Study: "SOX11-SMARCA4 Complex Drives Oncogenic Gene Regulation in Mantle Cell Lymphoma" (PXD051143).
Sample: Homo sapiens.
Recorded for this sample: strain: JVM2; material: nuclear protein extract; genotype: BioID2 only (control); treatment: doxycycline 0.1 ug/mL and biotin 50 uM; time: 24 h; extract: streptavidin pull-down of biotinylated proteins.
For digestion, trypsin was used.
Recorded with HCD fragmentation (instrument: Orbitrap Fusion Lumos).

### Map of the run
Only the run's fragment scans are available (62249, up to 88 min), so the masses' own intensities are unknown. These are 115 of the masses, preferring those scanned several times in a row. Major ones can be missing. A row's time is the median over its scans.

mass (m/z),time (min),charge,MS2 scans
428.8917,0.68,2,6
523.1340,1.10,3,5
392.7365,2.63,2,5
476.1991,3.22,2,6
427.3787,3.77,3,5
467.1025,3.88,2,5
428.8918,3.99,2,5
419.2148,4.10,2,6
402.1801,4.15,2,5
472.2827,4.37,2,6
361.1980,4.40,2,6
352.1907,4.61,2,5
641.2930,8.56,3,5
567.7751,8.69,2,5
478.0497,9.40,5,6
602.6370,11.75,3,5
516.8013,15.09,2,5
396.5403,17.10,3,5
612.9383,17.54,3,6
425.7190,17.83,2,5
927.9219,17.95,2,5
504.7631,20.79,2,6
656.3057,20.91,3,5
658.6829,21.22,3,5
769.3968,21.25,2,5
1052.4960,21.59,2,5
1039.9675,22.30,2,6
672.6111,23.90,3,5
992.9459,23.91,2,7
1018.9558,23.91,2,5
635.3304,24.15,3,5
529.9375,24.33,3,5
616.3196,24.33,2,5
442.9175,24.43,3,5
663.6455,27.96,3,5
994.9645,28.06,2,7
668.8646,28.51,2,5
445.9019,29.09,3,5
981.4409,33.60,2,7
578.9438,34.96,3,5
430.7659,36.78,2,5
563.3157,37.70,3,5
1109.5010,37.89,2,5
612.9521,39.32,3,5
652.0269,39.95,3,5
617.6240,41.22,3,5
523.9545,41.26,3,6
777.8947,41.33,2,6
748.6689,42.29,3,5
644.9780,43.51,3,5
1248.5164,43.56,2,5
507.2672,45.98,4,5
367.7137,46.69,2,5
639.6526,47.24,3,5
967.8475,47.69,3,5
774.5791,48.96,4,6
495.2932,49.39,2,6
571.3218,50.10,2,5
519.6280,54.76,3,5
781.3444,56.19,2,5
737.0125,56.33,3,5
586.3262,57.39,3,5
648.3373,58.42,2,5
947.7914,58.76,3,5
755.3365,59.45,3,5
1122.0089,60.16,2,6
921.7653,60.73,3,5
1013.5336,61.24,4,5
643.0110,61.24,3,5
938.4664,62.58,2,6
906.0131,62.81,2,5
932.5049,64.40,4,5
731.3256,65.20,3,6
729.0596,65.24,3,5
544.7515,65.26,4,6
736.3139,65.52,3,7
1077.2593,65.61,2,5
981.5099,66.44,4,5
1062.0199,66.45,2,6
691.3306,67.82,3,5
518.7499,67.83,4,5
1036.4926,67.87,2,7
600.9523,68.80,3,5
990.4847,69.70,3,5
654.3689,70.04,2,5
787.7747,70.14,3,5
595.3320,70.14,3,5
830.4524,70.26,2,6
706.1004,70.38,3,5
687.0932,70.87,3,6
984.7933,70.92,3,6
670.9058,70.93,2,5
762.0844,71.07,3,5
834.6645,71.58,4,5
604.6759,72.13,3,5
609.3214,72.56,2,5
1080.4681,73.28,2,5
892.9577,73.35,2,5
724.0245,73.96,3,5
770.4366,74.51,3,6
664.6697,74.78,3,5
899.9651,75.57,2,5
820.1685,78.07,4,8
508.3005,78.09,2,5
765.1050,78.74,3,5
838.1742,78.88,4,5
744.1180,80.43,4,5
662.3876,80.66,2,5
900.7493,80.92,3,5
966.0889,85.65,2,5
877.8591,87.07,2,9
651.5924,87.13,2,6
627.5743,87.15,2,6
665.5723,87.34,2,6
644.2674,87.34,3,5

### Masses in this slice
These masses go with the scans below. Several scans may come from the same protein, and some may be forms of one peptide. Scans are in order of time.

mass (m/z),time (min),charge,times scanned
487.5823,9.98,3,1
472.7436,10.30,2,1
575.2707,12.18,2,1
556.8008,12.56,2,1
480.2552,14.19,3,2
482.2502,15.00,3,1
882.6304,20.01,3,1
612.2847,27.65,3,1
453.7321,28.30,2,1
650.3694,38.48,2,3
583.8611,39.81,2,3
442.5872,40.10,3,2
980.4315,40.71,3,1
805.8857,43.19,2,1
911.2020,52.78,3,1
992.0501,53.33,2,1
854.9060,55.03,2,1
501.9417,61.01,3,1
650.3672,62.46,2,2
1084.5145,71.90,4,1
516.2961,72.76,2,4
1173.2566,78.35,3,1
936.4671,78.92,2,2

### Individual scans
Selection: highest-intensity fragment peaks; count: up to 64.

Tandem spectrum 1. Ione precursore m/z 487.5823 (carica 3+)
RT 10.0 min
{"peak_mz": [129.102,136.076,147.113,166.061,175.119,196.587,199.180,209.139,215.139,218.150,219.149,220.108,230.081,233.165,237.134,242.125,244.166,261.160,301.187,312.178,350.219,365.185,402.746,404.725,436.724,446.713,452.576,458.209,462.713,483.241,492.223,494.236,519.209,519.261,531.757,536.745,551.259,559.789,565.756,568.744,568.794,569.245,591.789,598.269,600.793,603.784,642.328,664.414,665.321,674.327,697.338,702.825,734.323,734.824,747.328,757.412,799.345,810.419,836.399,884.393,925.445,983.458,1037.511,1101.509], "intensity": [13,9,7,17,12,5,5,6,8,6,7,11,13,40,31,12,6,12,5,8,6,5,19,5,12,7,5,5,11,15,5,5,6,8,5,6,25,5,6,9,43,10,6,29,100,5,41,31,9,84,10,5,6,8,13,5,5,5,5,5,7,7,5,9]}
Matched peaks:
147.113 → y1
218.150 → y2
365.185 → y3
757.412 → y6
436.724 → y7^2+
494.236 → y8^2+
1101.509 → y9
551.259 → y9^2+
600.793 → y10^2+
674.327 → y11^2+
261.160 → b2
129.102 → y1-18
301.187 → y3-64
404.725 → y7-64^2+
1037.511 → y9-64
519.261 → y9-64^2+
568.794 → y10-64^2+
591.789 → y10-18^2+
642.328 → y11-64^2+
665.321 → y11-18^2+
233.165 → a2
Peptide call: IFVNDDRHVM[Oxidation]AK
Assignment confidence: 99%
Alternative assignments: -
Source protein: Interleukin enhancer-binding factor 3 (ILF3, Q12906)
Apparently also in the isolation window: VHLENM[Oxidation]GSHDIVDGNHR [z=4] - y1 175.119, b2 237.134, y2 312.178, b3 350.219, y4 483.241, y5 598.269, y6 697.338, y7 810.419, b8 884.393, y8 925.445

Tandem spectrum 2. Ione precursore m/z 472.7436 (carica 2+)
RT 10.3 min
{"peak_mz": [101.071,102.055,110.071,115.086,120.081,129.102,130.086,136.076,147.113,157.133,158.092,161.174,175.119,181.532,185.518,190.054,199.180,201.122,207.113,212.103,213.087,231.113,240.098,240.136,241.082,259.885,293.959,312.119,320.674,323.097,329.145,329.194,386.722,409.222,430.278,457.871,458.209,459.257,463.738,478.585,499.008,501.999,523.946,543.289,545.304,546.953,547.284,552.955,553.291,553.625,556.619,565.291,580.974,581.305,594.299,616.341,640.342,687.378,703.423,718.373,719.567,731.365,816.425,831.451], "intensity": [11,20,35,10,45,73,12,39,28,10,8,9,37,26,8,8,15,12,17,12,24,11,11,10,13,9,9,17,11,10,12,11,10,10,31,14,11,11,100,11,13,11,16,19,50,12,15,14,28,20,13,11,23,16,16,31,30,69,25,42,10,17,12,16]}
Matched peaks:
175.119 → y1
430.278 → y4
545.304 → y5
616.341 → y6
687.378 → y7
816.425 → y8
329.145 → b3
158.092 → y1-17
240.098 → b2-18
241.082 → b2-17
312.119 → b3-17
101.071 → a1
463.738 → parent-18^2+
102.055 → imm. E
Peptide call: QEAADAALR
Assignment confidence: 99%
Alternative assignments: -
Source protein: Double-stranded RNA-specific adenosine deaminase (ADAR, P55265)

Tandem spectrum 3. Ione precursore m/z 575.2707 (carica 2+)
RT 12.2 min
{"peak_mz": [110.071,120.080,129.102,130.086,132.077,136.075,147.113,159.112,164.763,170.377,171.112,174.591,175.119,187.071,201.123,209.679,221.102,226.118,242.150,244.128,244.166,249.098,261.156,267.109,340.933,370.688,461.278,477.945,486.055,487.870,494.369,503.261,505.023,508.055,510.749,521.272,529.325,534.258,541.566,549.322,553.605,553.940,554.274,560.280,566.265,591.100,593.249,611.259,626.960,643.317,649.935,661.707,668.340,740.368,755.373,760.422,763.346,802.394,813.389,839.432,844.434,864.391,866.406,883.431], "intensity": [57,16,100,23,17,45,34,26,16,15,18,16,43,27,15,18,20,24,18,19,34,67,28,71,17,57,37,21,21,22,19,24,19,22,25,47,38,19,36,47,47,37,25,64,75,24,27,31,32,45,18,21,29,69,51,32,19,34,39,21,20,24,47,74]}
Matched peaks:
147.113 → y1
261.156 → y2
521.272 → y4
668.340 → y5
755.373 → y6
883.431 → y7
510.749 → y8^2+
267.109 → b2
129.102 → y1-18
130.086 → y1-17
244.128 → y2-17
503.261 → y4-18
866.406 → y7-17
249.098 → b2-18
611.259 → b5-18
566.265 → parent-18^2+
110.071 → imm. H
120.080 → imm. F
136.075 → imm. Y
Peptide call: EHQSFPYNK
Assignment confidence: 99%
Alternative assignments: -
Source protein: Lethal(3)malignant brain tumor-like protein 3 (L3MBTL3, Q96JM7)

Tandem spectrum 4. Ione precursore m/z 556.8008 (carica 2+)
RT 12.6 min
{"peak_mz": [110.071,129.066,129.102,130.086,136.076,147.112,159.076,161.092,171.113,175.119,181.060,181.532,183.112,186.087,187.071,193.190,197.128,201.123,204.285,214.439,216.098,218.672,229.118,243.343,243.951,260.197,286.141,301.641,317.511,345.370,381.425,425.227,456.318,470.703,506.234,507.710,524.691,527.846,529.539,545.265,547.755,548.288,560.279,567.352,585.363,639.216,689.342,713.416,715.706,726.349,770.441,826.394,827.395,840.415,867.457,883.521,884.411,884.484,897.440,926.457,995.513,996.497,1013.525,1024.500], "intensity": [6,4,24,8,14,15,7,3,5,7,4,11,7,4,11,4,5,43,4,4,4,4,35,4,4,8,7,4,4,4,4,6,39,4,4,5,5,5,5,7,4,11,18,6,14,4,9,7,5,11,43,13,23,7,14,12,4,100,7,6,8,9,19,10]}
Matched peaks:
147.112 → y1
260.197 → y2
456.318 → y4
585.363 → y5
713.416 → y6
770.441 → y7
884.484 → y8
1013.525 → y9
229.118 → b2
129.102 → y1-18
130.086 → y1-17
567.352 → y5-18
867.457 → y8-17
995.513 → y9-18
996.497 → y9-17
201.123 → a2
548.288 → parent-17^2+
186.087 → internal-GQ
197.128 → internal-PV
Peptide call: VENGQEPVIK
Assignment confidence: 99%
Alternative assignments: -
Source protein: Double-stranded RNA-specific adenosine deaminase (ADAR, P55265)

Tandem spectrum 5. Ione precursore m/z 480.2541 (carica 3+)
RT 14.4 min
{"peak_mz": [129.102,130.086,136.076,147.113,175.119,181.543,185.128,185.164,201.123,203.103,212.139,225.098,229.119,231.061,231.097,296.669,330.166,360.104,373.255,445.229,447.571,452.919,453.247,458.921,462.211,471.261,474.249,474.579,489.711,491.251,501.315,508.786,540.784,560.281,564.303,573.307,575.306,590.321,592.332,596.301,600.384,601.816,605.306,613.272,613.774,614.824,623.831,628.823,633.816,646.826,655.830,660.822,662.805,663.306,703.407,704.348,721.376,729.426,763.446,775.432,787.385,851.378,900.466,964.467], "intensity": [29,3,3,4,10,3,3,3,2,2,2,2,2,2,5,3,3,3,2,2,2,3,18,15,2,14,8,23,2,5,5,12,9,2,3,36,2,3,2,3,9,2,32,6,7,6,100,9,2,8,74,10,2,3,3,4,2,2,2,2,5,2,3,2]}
Matched peaks:
175.119 → y1
592.332 → y4
296.669 → y4^2+
721.376 → y5
491.251 → y7^2+
540.784 → y8^2+
605.306 → y9^2+
655.830 → y10^2+
575.306 → y4-17
704.348 → y5-17
851.378 → y6-17
964.467 → y7-17
508.786 → y8-64^2+
573.307 → y9-64^2+
596.301 → y9-18^2+
623.831 → y10-64^2+
646.826 → y10-18^2+
212.139 → b2-18
458.921 → parent-64^3+
474.249 → parent-18^3+
474.579 → parent-17^3+
330.166 → internal-TEV
Peptide call: KTEVLM[Oxidation]ENFRR
Assignment confidence: 99%
Alternative assignments: -
Source protein: RuvB-like 1 (RUVBL1, Q9Y265)
Apparently also in the isolation window: DDEVQVVR [z=2] - b2 231.061, b3 360.104, y3 373.255, y4 501.315, y5 600.384, y6 729.426

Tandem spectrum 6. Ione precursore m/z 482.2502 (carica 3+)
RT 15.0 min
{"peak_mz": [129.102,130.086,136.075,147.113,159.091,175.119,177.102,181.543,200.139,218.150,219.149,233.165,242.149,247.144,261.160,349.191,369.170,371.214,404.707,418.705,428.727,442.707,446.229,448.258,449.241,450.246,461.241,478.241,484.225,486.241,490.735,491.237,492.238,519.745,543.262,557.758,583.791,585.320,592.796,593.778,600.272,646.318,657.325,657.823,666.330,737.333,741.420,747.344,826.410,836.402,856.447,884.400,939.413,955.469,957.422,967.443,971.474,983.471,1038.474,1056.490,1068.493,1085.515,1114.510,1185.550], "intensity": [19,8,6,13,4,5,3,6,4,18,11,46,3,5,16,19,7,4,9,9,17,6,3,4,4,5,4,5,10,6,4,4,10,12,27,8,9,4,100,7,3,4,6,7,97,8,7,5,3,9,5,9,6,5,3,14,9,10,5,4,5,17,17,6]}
Relative to scan 1, this peptide measures about 16.00 Da lighter. Shared peaks include scan 1's b2, y1 and y2. Shifted by that mass, divided by the ion's charge: scan 1's y3 to 349.191, y6 to 741.420, y7^2+ to 428.727, y8^2+ to 486.241, y9 to 1085.515.
Matched peaks:
147.113 → y1
218.150 → y2
349.191 → y3
448.258 → y4
585.320 → y5
741.420 → y6
371.214 → y6^2+
856.447 → y7
428.727 → y7^2+
971.474 → y8
486.241 → y8^2+
1085.515 → y9
543.262 → y9^2+
592.796 → y10^2+
666.330 → y11^2+
261.160 → b2
129.102 → y1-18
130.086 → y1-17
200.139 → y2-18
1068.493 → y9-17
583.791 → y10-18^2+
657.325 → y11-18^2+
657.823 → y11-17^2+
490.735 → b8-17^2+
233.165 → a2
219.149 → internal-FV-28
247.144 → internal-FV
491.237 → b8-17^2+ 13C
Peptide call: IFVNDDRHVMAK
Assignment confidence: 99%
Alternative assignments: -
Source protein: Interleukin enhancer-binding factor 3 (ILF3, Q12906)

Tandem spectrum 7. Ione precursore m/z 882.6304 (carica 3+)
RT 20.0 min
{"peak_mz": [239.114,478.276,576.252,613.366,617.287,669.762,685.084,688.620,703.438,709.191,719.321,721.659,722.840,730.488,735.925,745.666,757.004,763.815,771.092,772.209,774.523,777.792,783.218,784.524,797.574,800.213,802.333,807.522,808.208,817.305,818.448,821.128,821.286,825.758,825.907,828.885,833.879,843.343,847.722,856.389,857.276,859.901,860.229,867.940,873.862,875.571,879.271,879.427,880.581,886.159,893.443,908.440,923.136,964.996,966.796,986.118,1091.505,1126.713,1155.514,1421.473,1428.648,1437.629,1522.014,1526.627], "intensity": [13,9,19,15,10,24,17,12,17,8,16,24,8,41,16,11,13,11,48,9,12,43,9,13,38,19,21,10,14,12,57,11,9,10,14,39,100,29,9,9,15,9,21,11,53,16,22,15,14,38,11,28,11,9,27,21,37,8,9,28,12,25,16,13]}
Matched peaks: nothing assigned
Peptide call: unassigned

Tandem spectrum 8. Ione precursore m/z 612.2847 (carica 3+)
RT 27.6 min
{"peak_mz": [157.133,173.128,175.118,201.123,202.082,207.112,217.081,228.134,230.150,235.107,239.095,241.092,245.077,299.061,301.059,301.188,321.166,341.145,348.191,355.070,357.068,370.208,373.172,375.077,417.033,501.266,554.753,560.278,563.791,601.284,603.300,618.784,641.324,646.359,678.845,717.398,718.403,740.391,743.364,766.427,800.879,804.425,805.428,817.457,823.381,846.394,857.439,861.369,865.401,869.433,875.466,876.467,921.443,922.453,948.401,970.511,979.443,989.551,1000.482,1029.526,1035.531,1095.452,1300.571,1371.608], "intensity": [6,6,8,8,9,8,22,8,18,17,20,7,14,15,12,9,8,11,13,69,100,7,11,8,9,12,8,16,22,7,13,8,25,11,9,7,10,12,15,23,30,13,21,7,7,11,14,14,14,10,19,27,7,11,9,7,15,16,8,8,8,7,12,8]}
Matched peaks:
1095.452 → y9
230.150 → b2
301.188 → b3
641.324 → b6
321.166 → b6^2+
740.391 → b7
869.433 → b8
1000.482 → b9
678.845 → b12^2+
743.364 → b13^2+
800.879 → b14^2+
865.401 → b15^2+
217.081 → y2-18
948.401 → y8-18
341.145 → internal-PQD
Peptide call: TKAPQDVEMKDLEDES
Assignment confidence: 99%
Alternative assignments: -
Source protein: Uncharacterized protein C11orf98 (C11orf98, E9PRG8)

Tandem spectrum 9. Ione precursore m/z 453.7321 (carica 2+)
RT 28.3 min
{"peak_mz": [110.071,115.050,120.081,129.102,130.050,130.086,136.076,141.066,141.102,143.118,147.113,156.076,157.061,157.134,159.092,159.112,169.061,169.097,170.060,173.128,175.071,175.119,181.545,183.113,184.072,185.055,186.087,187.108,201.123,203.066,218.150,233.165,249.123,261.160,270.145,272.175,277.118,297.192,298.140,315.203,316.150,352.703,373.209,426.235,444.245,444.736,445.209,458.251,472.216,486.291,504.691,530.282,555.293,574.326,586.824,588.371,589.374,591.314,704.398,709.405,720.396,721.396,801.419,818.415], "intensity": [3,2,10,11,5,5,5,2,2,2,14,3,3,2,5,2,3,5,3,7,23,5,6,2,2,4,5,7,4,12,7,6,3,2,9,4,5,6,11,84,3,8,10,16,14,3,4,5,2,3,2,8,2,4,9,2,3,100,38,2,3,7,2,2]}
Matched peaks:
147.113 → y1
218.150 → y2
315.203 → y3
444.245 → y4
591.314 → y5
704.398 → y6
352.703 → y6^2+
203.066 → b2
316.150 → b3
129.102 → y1-18
130.086 → y1-17
201.123 → y2-17
297.192 → y3-18
426.235 → y4-18
185.055 → b2-18
298.140 → b3-18
445.209 → b4-18
175.071 → a2
141.102 → internal-PA-28
169.097 → internal-PA
233.165 → internal-IF-28
249.123 → internal-FE-28
261.160 → internal-IF
277.118 → internal-FE
120.081 → imm. F
Peptide call: DSIFEPAK
Assignment confidence: 99%
Alternative assignments: -
Source protein: Double-stranded RNA-specific adenosine deaminase (ADAR, P55265)

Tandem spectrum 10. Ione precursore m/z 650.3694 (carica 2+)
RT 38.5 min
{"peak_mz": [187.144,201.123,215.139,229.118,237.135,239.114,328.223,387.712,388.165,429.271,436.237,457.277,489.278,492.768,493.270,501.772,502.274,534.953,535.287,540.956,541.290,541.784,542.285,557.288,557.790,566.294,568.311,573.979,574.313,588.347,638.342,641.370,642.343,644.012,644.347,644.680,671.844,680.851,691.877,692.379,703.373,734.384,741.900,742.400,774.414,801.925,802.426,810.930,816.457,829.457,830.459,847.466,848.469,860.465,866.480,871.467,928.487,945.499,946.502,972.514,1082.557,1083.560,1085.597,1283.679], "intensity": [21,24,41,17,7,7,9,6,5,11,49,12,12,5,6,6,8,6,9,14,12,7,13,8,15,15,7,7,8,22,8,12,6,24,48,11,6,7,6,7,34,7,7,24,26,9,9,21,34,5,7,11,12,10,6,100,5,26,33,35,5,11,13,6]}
Matched peaks:
457.277 → y4
774.414 → y7
387.712 → y7^2+
871.467 → y8
436.237 → y8^2+
972.514 → y9
1085.597 → y10
215.139 → b2
328.223 → b3
429.271 → b4
187.144 → a2
641.370 → parent-18^2+
Peptide call: TLITPPGYPNVK
Assignment confidence: 90%
Alternative assignments: -
Source protein: Lethal(3)malignant brain tumor-like protein 3 (L3MBTL3, Q96JM7)

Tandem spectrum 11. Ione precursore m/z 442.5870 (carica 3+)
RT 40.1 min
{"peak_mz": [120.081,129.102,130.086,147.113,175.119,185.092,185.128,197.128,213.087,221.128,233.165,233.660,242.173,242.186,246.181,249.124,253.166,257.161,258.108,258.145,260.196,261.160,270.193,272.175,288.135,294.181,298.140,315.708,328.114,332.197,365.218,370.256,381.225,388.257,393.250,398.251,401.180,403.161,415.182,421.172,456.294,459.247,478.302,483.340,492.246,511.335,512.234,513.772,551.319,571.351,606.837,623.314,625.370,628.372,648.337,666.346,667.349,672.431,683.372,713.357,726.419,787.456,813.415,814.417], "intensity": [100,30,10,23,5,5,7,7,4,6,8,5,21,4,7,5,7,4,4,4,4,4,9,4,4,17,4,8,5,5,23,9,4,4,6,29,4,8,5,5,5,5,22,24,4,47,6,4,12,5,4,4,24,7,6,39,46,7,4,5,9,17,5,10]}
Matched peaks:
147.113 → y1
294.181 → y2
365.218 → y3
478.302 → y4
625.370 → y5
726.419 → y6
606.837 → y10^2+
242.186 → b2
129.102 → y1-18
130.086 → y1-17
683.372 → b6-18
332.197 → internal-FLA
120.081 → imm. F
Peptide call: LKQETTFLAFK
Assignment confidence: 99%
Alternative assignments: -
Source protein: Integrator complex subunit 12 (INTS12, Q96CB8)

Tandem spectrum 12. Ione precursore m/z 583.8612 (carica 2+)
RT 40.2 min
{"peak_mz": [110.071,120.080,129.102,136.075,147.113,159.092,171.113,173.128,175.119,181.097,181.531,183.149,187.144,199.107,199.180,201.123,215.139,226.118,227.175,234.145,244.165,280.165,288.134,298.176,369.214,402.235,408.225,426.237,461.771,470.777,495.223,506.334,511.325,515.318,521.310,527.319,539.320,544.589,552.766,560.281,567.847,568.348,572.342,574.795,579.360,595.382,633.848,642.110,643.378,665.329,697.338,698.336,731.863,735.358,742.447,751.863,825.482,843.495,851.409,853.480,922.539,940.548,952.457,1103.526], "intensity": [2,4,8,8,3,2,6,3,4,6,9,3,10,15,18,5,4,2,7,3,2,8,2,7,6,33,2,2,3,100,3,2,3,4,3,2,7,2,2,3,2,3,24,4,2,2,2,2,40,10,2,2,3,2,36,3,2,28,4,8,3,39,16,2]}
Matched peaks:
147.113 → y1
234.145 → y2
402.235 → y4
515.318 → y5
572.342 → y6
643.378 → y7
742.447 → y8
843.495 → y9
940.548 → y10
470.777 → y10^2+
527.319 → y11^2+
227.175 → b2
595.382 → b6
129.102 → y1-18
825.482 → y9-18
922.539 → y10-18
461.771 → y10-18^2+
506.334 → b5-18
199.180 → a2
171.113 → internal-VA
173.128 → internal-TV-28
181.097 → internal-PT-18
199.107 → internal-PT
201.123 → internal-TV
280.165 → internal-PTV-18
298.176 → internal-PTV
369.214 → internal-PTVA
426.237 → internal-PTVAG
539.320 → internal-PTVAGI
Peptide call: LLPTVAGIPASK
Assignment confidence: 99%
Alternative assignments: -
Source protein: Lethal(3)malignant brain tumor-like protein 3 (L3MBTL3, Q96JM7)

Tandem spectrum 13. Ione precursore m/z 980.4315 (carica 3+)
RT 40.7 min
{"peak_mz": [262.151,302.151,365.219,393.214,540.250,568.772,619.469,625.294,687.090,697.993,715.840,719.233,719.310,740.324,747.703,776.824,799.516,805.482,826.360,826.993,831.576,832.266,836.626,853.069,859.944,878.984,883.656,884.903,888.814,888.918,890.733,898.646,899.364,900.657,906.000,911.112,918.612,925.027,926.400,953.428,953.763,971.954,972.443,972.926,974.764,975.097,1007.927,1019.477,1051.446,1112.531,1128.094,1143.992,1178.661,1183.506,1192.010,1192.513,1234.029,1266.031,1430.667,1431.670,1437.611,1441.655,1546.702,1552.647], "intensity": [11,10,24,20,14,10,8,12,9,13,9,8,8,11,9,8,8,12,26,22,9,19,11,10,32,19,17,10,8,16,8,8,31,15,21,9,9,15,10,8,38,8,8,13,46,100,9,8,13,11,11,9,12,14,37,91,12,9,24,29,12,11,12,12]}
Matched peaks:
262.151 → y2
625.294 → y5
740.324 → y6
1192.010 → y21^2+
1183.506 → y21-17^2+
393.214 → b4-17
540.250 → b5-17
1266.031 → b23-18^2+
974.764 → parent-17^3+
975.097 → parent-17^3+ 13C
1192.513 → y21^2+ 13C
Peptide call: QPAIM[Oxidation]PGQSYGLEDGSC[Propionamide]SYKDFSESR
Assignment confidence: 30%
Alternative assignments: -
Source protein: Heterogeneous nuclear ribonucleoprotein L (HNRNPL, P14866), if the peptide is right

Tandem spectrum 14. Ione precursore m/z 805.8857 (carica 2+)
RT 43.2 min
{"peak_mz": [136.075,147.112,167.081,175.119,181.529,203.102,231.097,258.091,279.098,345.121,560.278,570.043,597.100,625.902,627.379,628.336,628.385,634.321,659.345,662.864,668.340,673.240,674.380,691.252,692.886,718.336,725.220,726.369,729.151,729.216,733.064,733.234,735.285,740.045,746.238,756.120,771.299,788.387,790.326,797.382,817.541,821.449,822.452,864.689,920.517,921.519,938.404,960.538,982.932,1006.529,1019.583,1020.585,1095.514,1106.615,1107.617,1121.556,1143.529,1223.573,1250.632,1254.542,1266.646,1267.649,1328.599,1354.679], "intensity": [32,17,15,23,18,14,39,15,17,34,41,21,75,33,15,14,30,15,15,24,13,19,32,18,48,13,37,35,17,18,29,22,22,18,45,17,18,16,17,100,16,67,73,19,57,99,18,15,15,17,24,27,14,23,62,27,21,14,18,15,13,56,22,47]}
Matched peaks:
147.112 → y1
674.380 → y7
821.449 → y8
920.517 → y9
1019.583 → y10
1106.615 → y11
1266.646 → y12
258.091 → b2
345.121 → b3
691.252 → b6
790.326 → b7
668.340 → y13-18^2+
673.240 → b6-18
1020.585 → y10 13C
Peptide call: C[Carbamidomethyl]PSC[Carbamidomethyl]SVVFGGVNSIK
Assignment confidence: 99%
Alternative assignments: -
Source protein: Zinc finger protein 687 (ZNF687, Q8N1G0)

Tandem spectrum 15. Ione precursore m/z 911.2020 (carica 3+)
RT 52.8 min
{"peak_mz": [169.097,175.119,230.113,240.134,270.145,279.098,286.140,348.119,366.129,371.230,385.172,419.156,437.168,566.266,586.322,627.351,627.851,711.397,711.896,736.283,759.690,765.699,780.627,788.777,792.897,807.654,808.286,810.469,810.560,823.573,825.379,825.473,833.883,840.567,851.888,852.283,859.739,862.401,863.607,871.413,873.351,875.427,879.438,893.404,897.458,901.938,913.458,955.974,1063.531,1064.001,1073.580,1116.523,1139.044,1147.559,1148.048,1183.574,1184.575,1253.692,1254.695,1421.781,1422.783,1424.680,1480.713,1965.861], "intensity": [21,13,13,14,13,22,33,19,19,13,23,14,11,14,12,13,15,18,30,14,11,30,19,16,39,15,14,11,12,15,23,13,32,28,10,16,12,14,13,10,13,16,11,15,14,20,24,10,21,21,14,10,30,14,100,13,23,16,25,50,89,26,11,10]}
Matched peaks: nothing assigned
Peptide call: no reliable match

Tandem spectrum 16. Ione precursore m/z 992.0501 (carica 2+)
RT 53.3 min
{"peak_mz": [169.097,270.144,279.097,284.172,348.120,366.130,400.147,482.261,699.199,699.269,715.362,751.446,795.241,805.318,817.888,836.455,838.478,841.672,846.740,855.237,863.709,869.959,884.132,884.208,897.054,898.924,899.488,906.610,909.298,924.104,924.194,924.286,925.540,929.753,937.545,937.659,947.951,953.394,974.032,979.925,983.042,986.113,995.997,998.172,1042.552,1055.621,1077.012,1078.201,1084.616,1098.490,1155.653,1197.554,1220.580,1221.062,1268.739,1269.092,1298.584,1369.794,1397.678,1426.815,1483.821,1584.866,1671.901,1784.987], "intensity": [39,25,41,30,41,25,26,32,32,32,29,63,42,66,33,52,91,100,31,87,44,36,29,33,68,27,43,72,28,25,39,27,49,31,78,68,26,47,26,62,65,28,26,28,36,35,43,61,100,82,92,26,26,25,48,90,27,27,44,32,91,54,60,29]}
Matched peaks:
284.172 → y2
751.446 → y7
838.478 → y8
937.545 → y9
1084.616 → y10
1155.653 → y11
1268.739 → y12
1369.794 → y13
1426.815 → y14
1483.821 → y15
1584.866 → y16
1671.901 → y17
836.455 → y17^2+
1784.987 → y18
715.362 → b8
899.488 → b10
482.261 → b5-18
983.042 → parent-18^2+
Peptide call: TPLSTGGTLAFVSPSLAVHK
Assignment confidence: 99%
Alternative assignments: -
Source protein: Transcriptional repressor p66-alpha (GATAD2A, Q86YP4)

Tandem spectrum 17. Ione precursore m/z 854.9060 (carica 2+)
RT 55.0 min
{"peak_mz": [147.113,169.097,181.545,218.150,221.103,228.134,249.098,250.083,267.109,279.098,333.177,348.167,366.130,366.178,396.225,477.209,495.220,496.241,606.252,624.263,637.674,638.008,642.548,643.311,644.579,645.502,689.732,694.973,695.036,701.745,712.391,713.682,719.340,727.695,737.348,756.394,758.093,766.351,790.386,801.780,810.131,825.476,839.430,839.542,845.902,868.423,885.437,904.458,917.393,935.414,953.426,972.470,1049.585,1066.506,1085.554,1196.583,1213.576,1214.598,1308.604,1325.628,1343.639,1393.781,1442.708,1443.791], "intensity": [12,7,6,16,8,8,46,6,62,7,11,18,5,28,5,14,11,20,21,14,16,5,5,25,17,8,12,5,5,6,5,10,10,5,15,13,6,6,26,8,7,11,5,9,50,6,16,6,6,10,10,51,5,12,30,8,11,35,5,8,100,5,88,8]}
Matched peaks:
147.113 → y1
218.150 → y2
333.177 → y3
496.241 → y4
643.311 → y5
756.394 → y6
885.437 → y7
972.470 → y8
1085.554 → y9
1214.598 → y10
1343.639 → y11
1442.708 → y12
790.386 → y13^2+
267.109 → b2
366.178 → b3
495.220 → b4
624.263 → b5
737.348 → b6
953.426 → b8
1066.506 → b9
1213.576 → b10
1196.583 → y10-18
1325.628 → y11-18
249.098 → b2-18
348.167 → b3-18
606.252 → b5-18
719.340 → b6-18
935.414 → b8-18
845.902 → parent-18^2+
279.098 → internal-YD
Peptide call: EHVEEISELFYDAK
Assignment confidence: 99%
Alternative assignments: -
Source protein: RuvB-like 1 (RUVBL1, Q9Y265)

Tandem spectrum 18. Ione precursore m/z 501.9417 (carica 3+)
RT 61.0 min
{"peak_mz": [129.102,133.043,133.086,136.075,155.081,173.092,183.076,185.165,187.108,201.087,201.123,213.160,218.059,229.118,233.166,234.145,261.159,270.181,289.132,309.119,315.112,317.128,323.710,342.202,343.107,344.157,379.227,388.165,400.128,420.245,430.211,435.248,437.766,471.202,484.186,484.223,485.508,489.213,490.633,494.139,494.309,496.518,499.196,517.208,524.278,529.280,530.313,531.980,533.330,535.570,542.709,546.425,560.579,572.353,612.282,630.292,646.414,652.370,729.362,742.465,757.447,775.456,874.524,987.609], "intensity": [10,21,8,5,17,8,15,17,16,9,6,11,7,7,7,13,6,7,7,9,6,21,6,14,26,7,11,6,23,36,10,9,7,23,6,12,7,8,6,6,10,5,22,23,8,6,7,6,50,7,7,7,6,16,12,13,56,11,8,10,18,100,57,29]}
Matched peaks:
234.145 → y2
420.245 → y3
533.330 → y4
646.414 → y5
323.710 → y5^2+
775.456 → y6
874.524 → y7
437.766 → y7^2+
987.609 → y8
494.309 → y8^2+
572.353 → y10^2+
652.370 → y11^2+
435.248 → y11^3+
201.087 → b2
517.208 → b5
630.292 → b6
729.362 → b7
129.102 → y1-18
757.447 → y6-18
379.227 → y6-18^2+
183.076 → b2-18
343.107 → b3-18
400.128 → b4-18
499.196 → b5-18
612.282 → b6-18
173.092 → a2
489.213 → a5
185.165 → internal-VI-28
201.123 → internal-VE-28
213.160 → internal-VI
218.059 → internal-C[Carbamidomethyl]G
229.118 → internal-VE
270.181 → internal-GVI
317.128 → internal-C[Carbamidomethyl]GV
342.202 → internal-IVE
388.165 → internal-AC[Carbamidomethyl]GV
430.211 → internal-C[Carbamidomethyl]GVI
133.043 → imm. C(cam)
Peptide call: EAC[Carbamidomethyl]GVIVELIK[Carboxymethyl]SK
Assignment confidence: 75%
Alternative assignments: -
Source protein: RuvB-like 1 (RUVBL1, Q9Y265), if the peptide is right

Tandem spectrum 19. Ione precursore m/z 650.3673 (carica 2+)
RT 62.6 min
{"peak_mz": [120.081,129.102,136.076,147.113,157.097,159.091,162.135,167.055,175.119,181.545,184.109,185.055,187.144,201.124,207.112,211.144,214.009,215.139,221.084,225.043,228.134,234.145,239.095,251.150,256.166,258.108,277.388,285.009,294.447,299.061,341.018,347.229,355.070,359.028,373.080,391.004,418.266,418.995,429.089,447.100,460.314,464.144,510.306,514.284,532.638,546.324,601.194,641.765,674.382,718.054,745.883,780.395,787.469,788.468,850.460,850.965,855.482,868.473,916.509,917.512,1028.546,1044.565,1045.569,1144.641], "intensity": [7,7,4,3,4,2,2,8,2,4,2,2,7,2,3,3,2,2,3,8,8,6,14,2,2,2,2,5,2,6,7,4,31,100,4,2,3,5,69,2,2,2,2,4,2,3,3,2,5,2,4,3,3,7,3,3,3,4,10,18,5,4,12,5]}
Matched peaks:
147.113 → y1
234.145 → y2
347.229 → y3
418.266 → y4
546.324 → y5
674.382 → y6
787.469 → y7
916.509 → y8
1044.565 → y9
157.097 → b2
256.166 → b3
129.102 → a2
Peptide call: GVVQELQQAISK
Assignment confidence: 90%
Alternative assignments: -
Source protein: Elongation factor 1-delta (EEF1D, P29692)

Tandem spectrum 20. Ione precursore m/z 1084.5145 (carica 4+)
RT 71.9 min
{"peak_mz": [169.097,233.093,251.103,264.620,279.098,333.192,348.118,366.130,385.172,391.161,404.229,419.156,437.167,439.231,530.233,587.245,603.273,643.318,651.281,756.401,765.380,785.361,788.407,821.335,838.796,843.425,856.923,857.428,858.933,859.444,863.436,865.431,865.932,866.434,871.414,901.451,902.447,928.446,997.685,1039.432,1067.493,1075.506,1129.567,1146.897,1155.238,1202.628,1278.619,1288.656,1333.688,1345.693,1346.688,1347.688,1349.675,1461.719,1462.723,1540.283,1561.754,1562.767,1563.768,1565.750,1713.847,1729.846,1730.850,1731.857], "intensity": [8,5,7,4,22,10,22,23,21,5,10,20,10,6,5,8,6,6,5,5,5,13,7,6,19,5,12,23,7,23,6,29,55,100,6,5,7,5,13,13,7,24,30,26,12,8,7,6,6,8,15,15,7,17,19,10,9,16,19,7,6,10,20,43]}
Matched peaks: nothing assigned
Peptide call: no confident match

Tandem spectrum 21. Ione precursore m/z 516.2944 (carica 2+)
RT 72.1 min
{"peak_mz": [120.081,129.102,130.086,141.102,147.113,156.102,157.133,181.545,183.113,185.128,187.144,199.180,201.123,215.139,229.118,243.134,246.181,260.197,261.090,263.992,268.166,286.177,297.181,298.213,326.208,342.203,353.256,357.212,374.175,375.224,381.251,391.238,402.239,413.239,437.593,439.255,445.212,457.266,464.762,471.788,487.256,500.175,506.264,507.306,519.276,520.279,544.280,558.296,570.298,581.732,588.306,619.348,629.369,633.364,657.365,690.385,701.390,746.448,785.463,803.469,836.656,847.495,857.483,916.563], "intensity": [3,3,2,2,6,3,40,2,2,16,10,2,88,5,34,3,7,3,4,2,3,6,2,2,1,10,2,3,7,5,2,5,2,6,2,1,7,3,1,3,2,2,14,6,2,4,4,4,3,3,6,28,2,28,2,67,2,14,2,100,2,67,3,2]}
Matched peaks:
147.113 → y1
246.181 → y2
375.224 → y3
506.264 → y4
619.348 → y5
690.385 → y6
803.469 → y7
402.239 → y7^2+
229.118 → b2
342.203 → b3
413.239 → b4
657.365 → b6
129.102 → y1-18
130.086 → y1-17
357.212 → y3-18
785.463 → y7-18
201.123 → a2
629.369 → a6
157.133 → internal-LA-28
185.128 → internal-LA
261.090 → internal-ME
298.213 → internal-ILA
374.175 → internal-LME
445.212 → internal-ALME
Peptide call: DILALMEVK
Assignment confidence: 99%
Alternative assignments: -
Source protein: THAP domain-containing protein 11 (THAP11, Q96EK4)

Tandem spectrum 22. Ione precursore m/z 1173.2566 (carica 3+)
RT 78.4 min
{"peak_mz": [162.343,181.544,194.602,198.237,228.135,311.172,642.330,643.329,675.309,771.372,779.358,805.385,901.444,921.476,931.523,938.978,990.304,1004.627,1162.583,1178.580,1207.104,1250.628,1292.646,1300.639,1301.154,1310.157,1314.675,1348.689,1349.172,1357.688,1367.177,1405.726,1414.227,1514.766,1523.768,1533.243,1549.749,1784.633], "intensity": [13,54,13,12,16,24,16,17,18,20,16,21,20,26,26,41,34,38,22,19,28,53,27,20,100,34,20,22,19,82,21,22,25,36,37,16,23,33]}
Matched peaks: nothing assigned
Peptide call: no confident match

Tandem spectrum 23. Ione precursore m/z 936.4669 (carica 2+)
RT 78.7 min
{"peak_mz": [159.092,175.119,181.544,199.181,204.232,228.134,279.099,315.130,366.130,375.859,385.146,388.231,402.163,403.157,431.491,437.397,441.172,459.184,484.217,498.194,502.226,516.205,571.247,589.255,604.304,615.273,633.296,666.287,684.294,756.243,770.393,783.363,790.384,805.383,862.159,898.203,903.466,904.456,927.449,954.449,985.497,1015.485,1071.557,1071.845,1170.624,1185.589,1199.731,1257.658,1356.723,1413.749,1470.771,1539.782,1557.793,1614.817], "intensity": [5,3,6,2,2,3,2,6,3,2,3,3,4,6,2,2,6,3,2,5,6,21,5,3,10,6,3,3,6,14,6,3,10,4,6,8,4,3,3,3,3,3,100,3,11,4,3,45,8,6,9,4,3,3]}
Matched peaks:
175.119 → y1
388.231 → y3
604.304 → y5
790.384 → y6
903.466 → y7
1071.557 → y9
1170.624 → y10
1257.658 → y11
1356.723 → y12
1413.749 → y13
1470.771 → y14
1557.793 → y15
1614.817 → y16
315.130 → b4
402.163 → b5
459.184 → b6
516.205 → b7
615.273 → b8
1539.782 → y15-18
770.393 → y15-18^2+
441.172 → b6-18
498.194 → b7-18
684.294 → b9-18
783.363 → b10-18
502.226 → internal-WSEV
159.092 → imm. W
Peptide call: [Acetyl]-ASGGSGGVSVPALWSEVNR
Assignment confidence: 99%
Alternative assignments: -
Source protein: Signal recognition particle subunit SRP72 (SRP72, O76094)

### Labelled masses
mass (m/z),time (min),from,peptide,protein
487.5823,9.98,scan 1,IFVNDDRHVM[Oxidation]AK,ILF3
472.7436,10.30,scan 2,QEAADAALR,ADAR
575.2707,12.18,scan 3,EHQSFPYNK,L3MBTL3
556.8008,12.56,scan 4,VENGQEPVIK,ADAR
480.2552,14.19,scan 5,KTEVLM[Oxidation]ENFRR,RUVBL1
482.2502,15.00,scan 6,IFVNDDRHVMAK,ILF3
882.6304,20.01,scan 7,unknown,-
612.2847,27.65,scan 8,TKAPQDVEMKDLEDES,C11orf98
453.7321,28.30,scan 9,DSIFEPAK,ADAR
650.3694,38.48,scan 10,TLITPPGYPNVK,L3MBTL3
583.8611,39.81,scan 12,LLPTVAGIPASK,L3MBTL3
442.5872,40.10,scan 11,LKQETTFLAFK,INTS12
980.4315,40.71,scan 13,QPAIM[Oxidation]PGQSYGLEDGSC[Propionamide]SYKDFSESR (only a guess),"HNRNPL, if the peptide is right"
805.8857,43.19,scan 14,C[Carbamidomethyl]PSC[Carbamidomethyl]SVVFGGVNSIK,ZNF687
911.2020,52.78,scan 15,unknown,-
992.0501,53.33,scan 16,TPLSTGGTLAFVSPSLAVHK,GATAD2A
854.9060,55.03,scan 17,EHVEEISELFYDAK,RUVBL1
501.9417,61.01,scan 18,EAC[Carbamidomethyl]GVIVELIK[Carboxymethyl]SK (uncertain),"RUVBL1, if the peptide is right"
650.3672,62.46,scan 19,GVVQELQQAISK,EEF1D
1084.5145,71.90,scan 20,unknown,-
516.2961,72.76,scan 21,DILALMEVK,THAP11
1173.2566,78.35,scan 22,unknown,-
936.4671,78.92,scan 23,[Acetyl]-ASGGSGGVSVPALWSEVNR,SRP72

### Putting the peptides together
- Scans 2, 4 and 9: 3 peptides of Double-stranded RNA-specific adenosine deaminase (ADAR, P55265). These scans cover residues 409-418, 782-790 and 937-944 of its 1226 residues.
- Scans 3, 10 and 12: 3 peptides of Lethal(3)malignant brain tumor-like protein 3 (L3MBTL3, Q96JM7). These scans cover residues 253-261, 435-446 and 693-704 of its 780 residues.
- Scans 5 and 17: 2 peptides of RuvB-like 1 (RUVBL1, Q9Y265). These scans cover residues 108-118 and 428-441 of its 456 residues. Scan 18 may belong here too.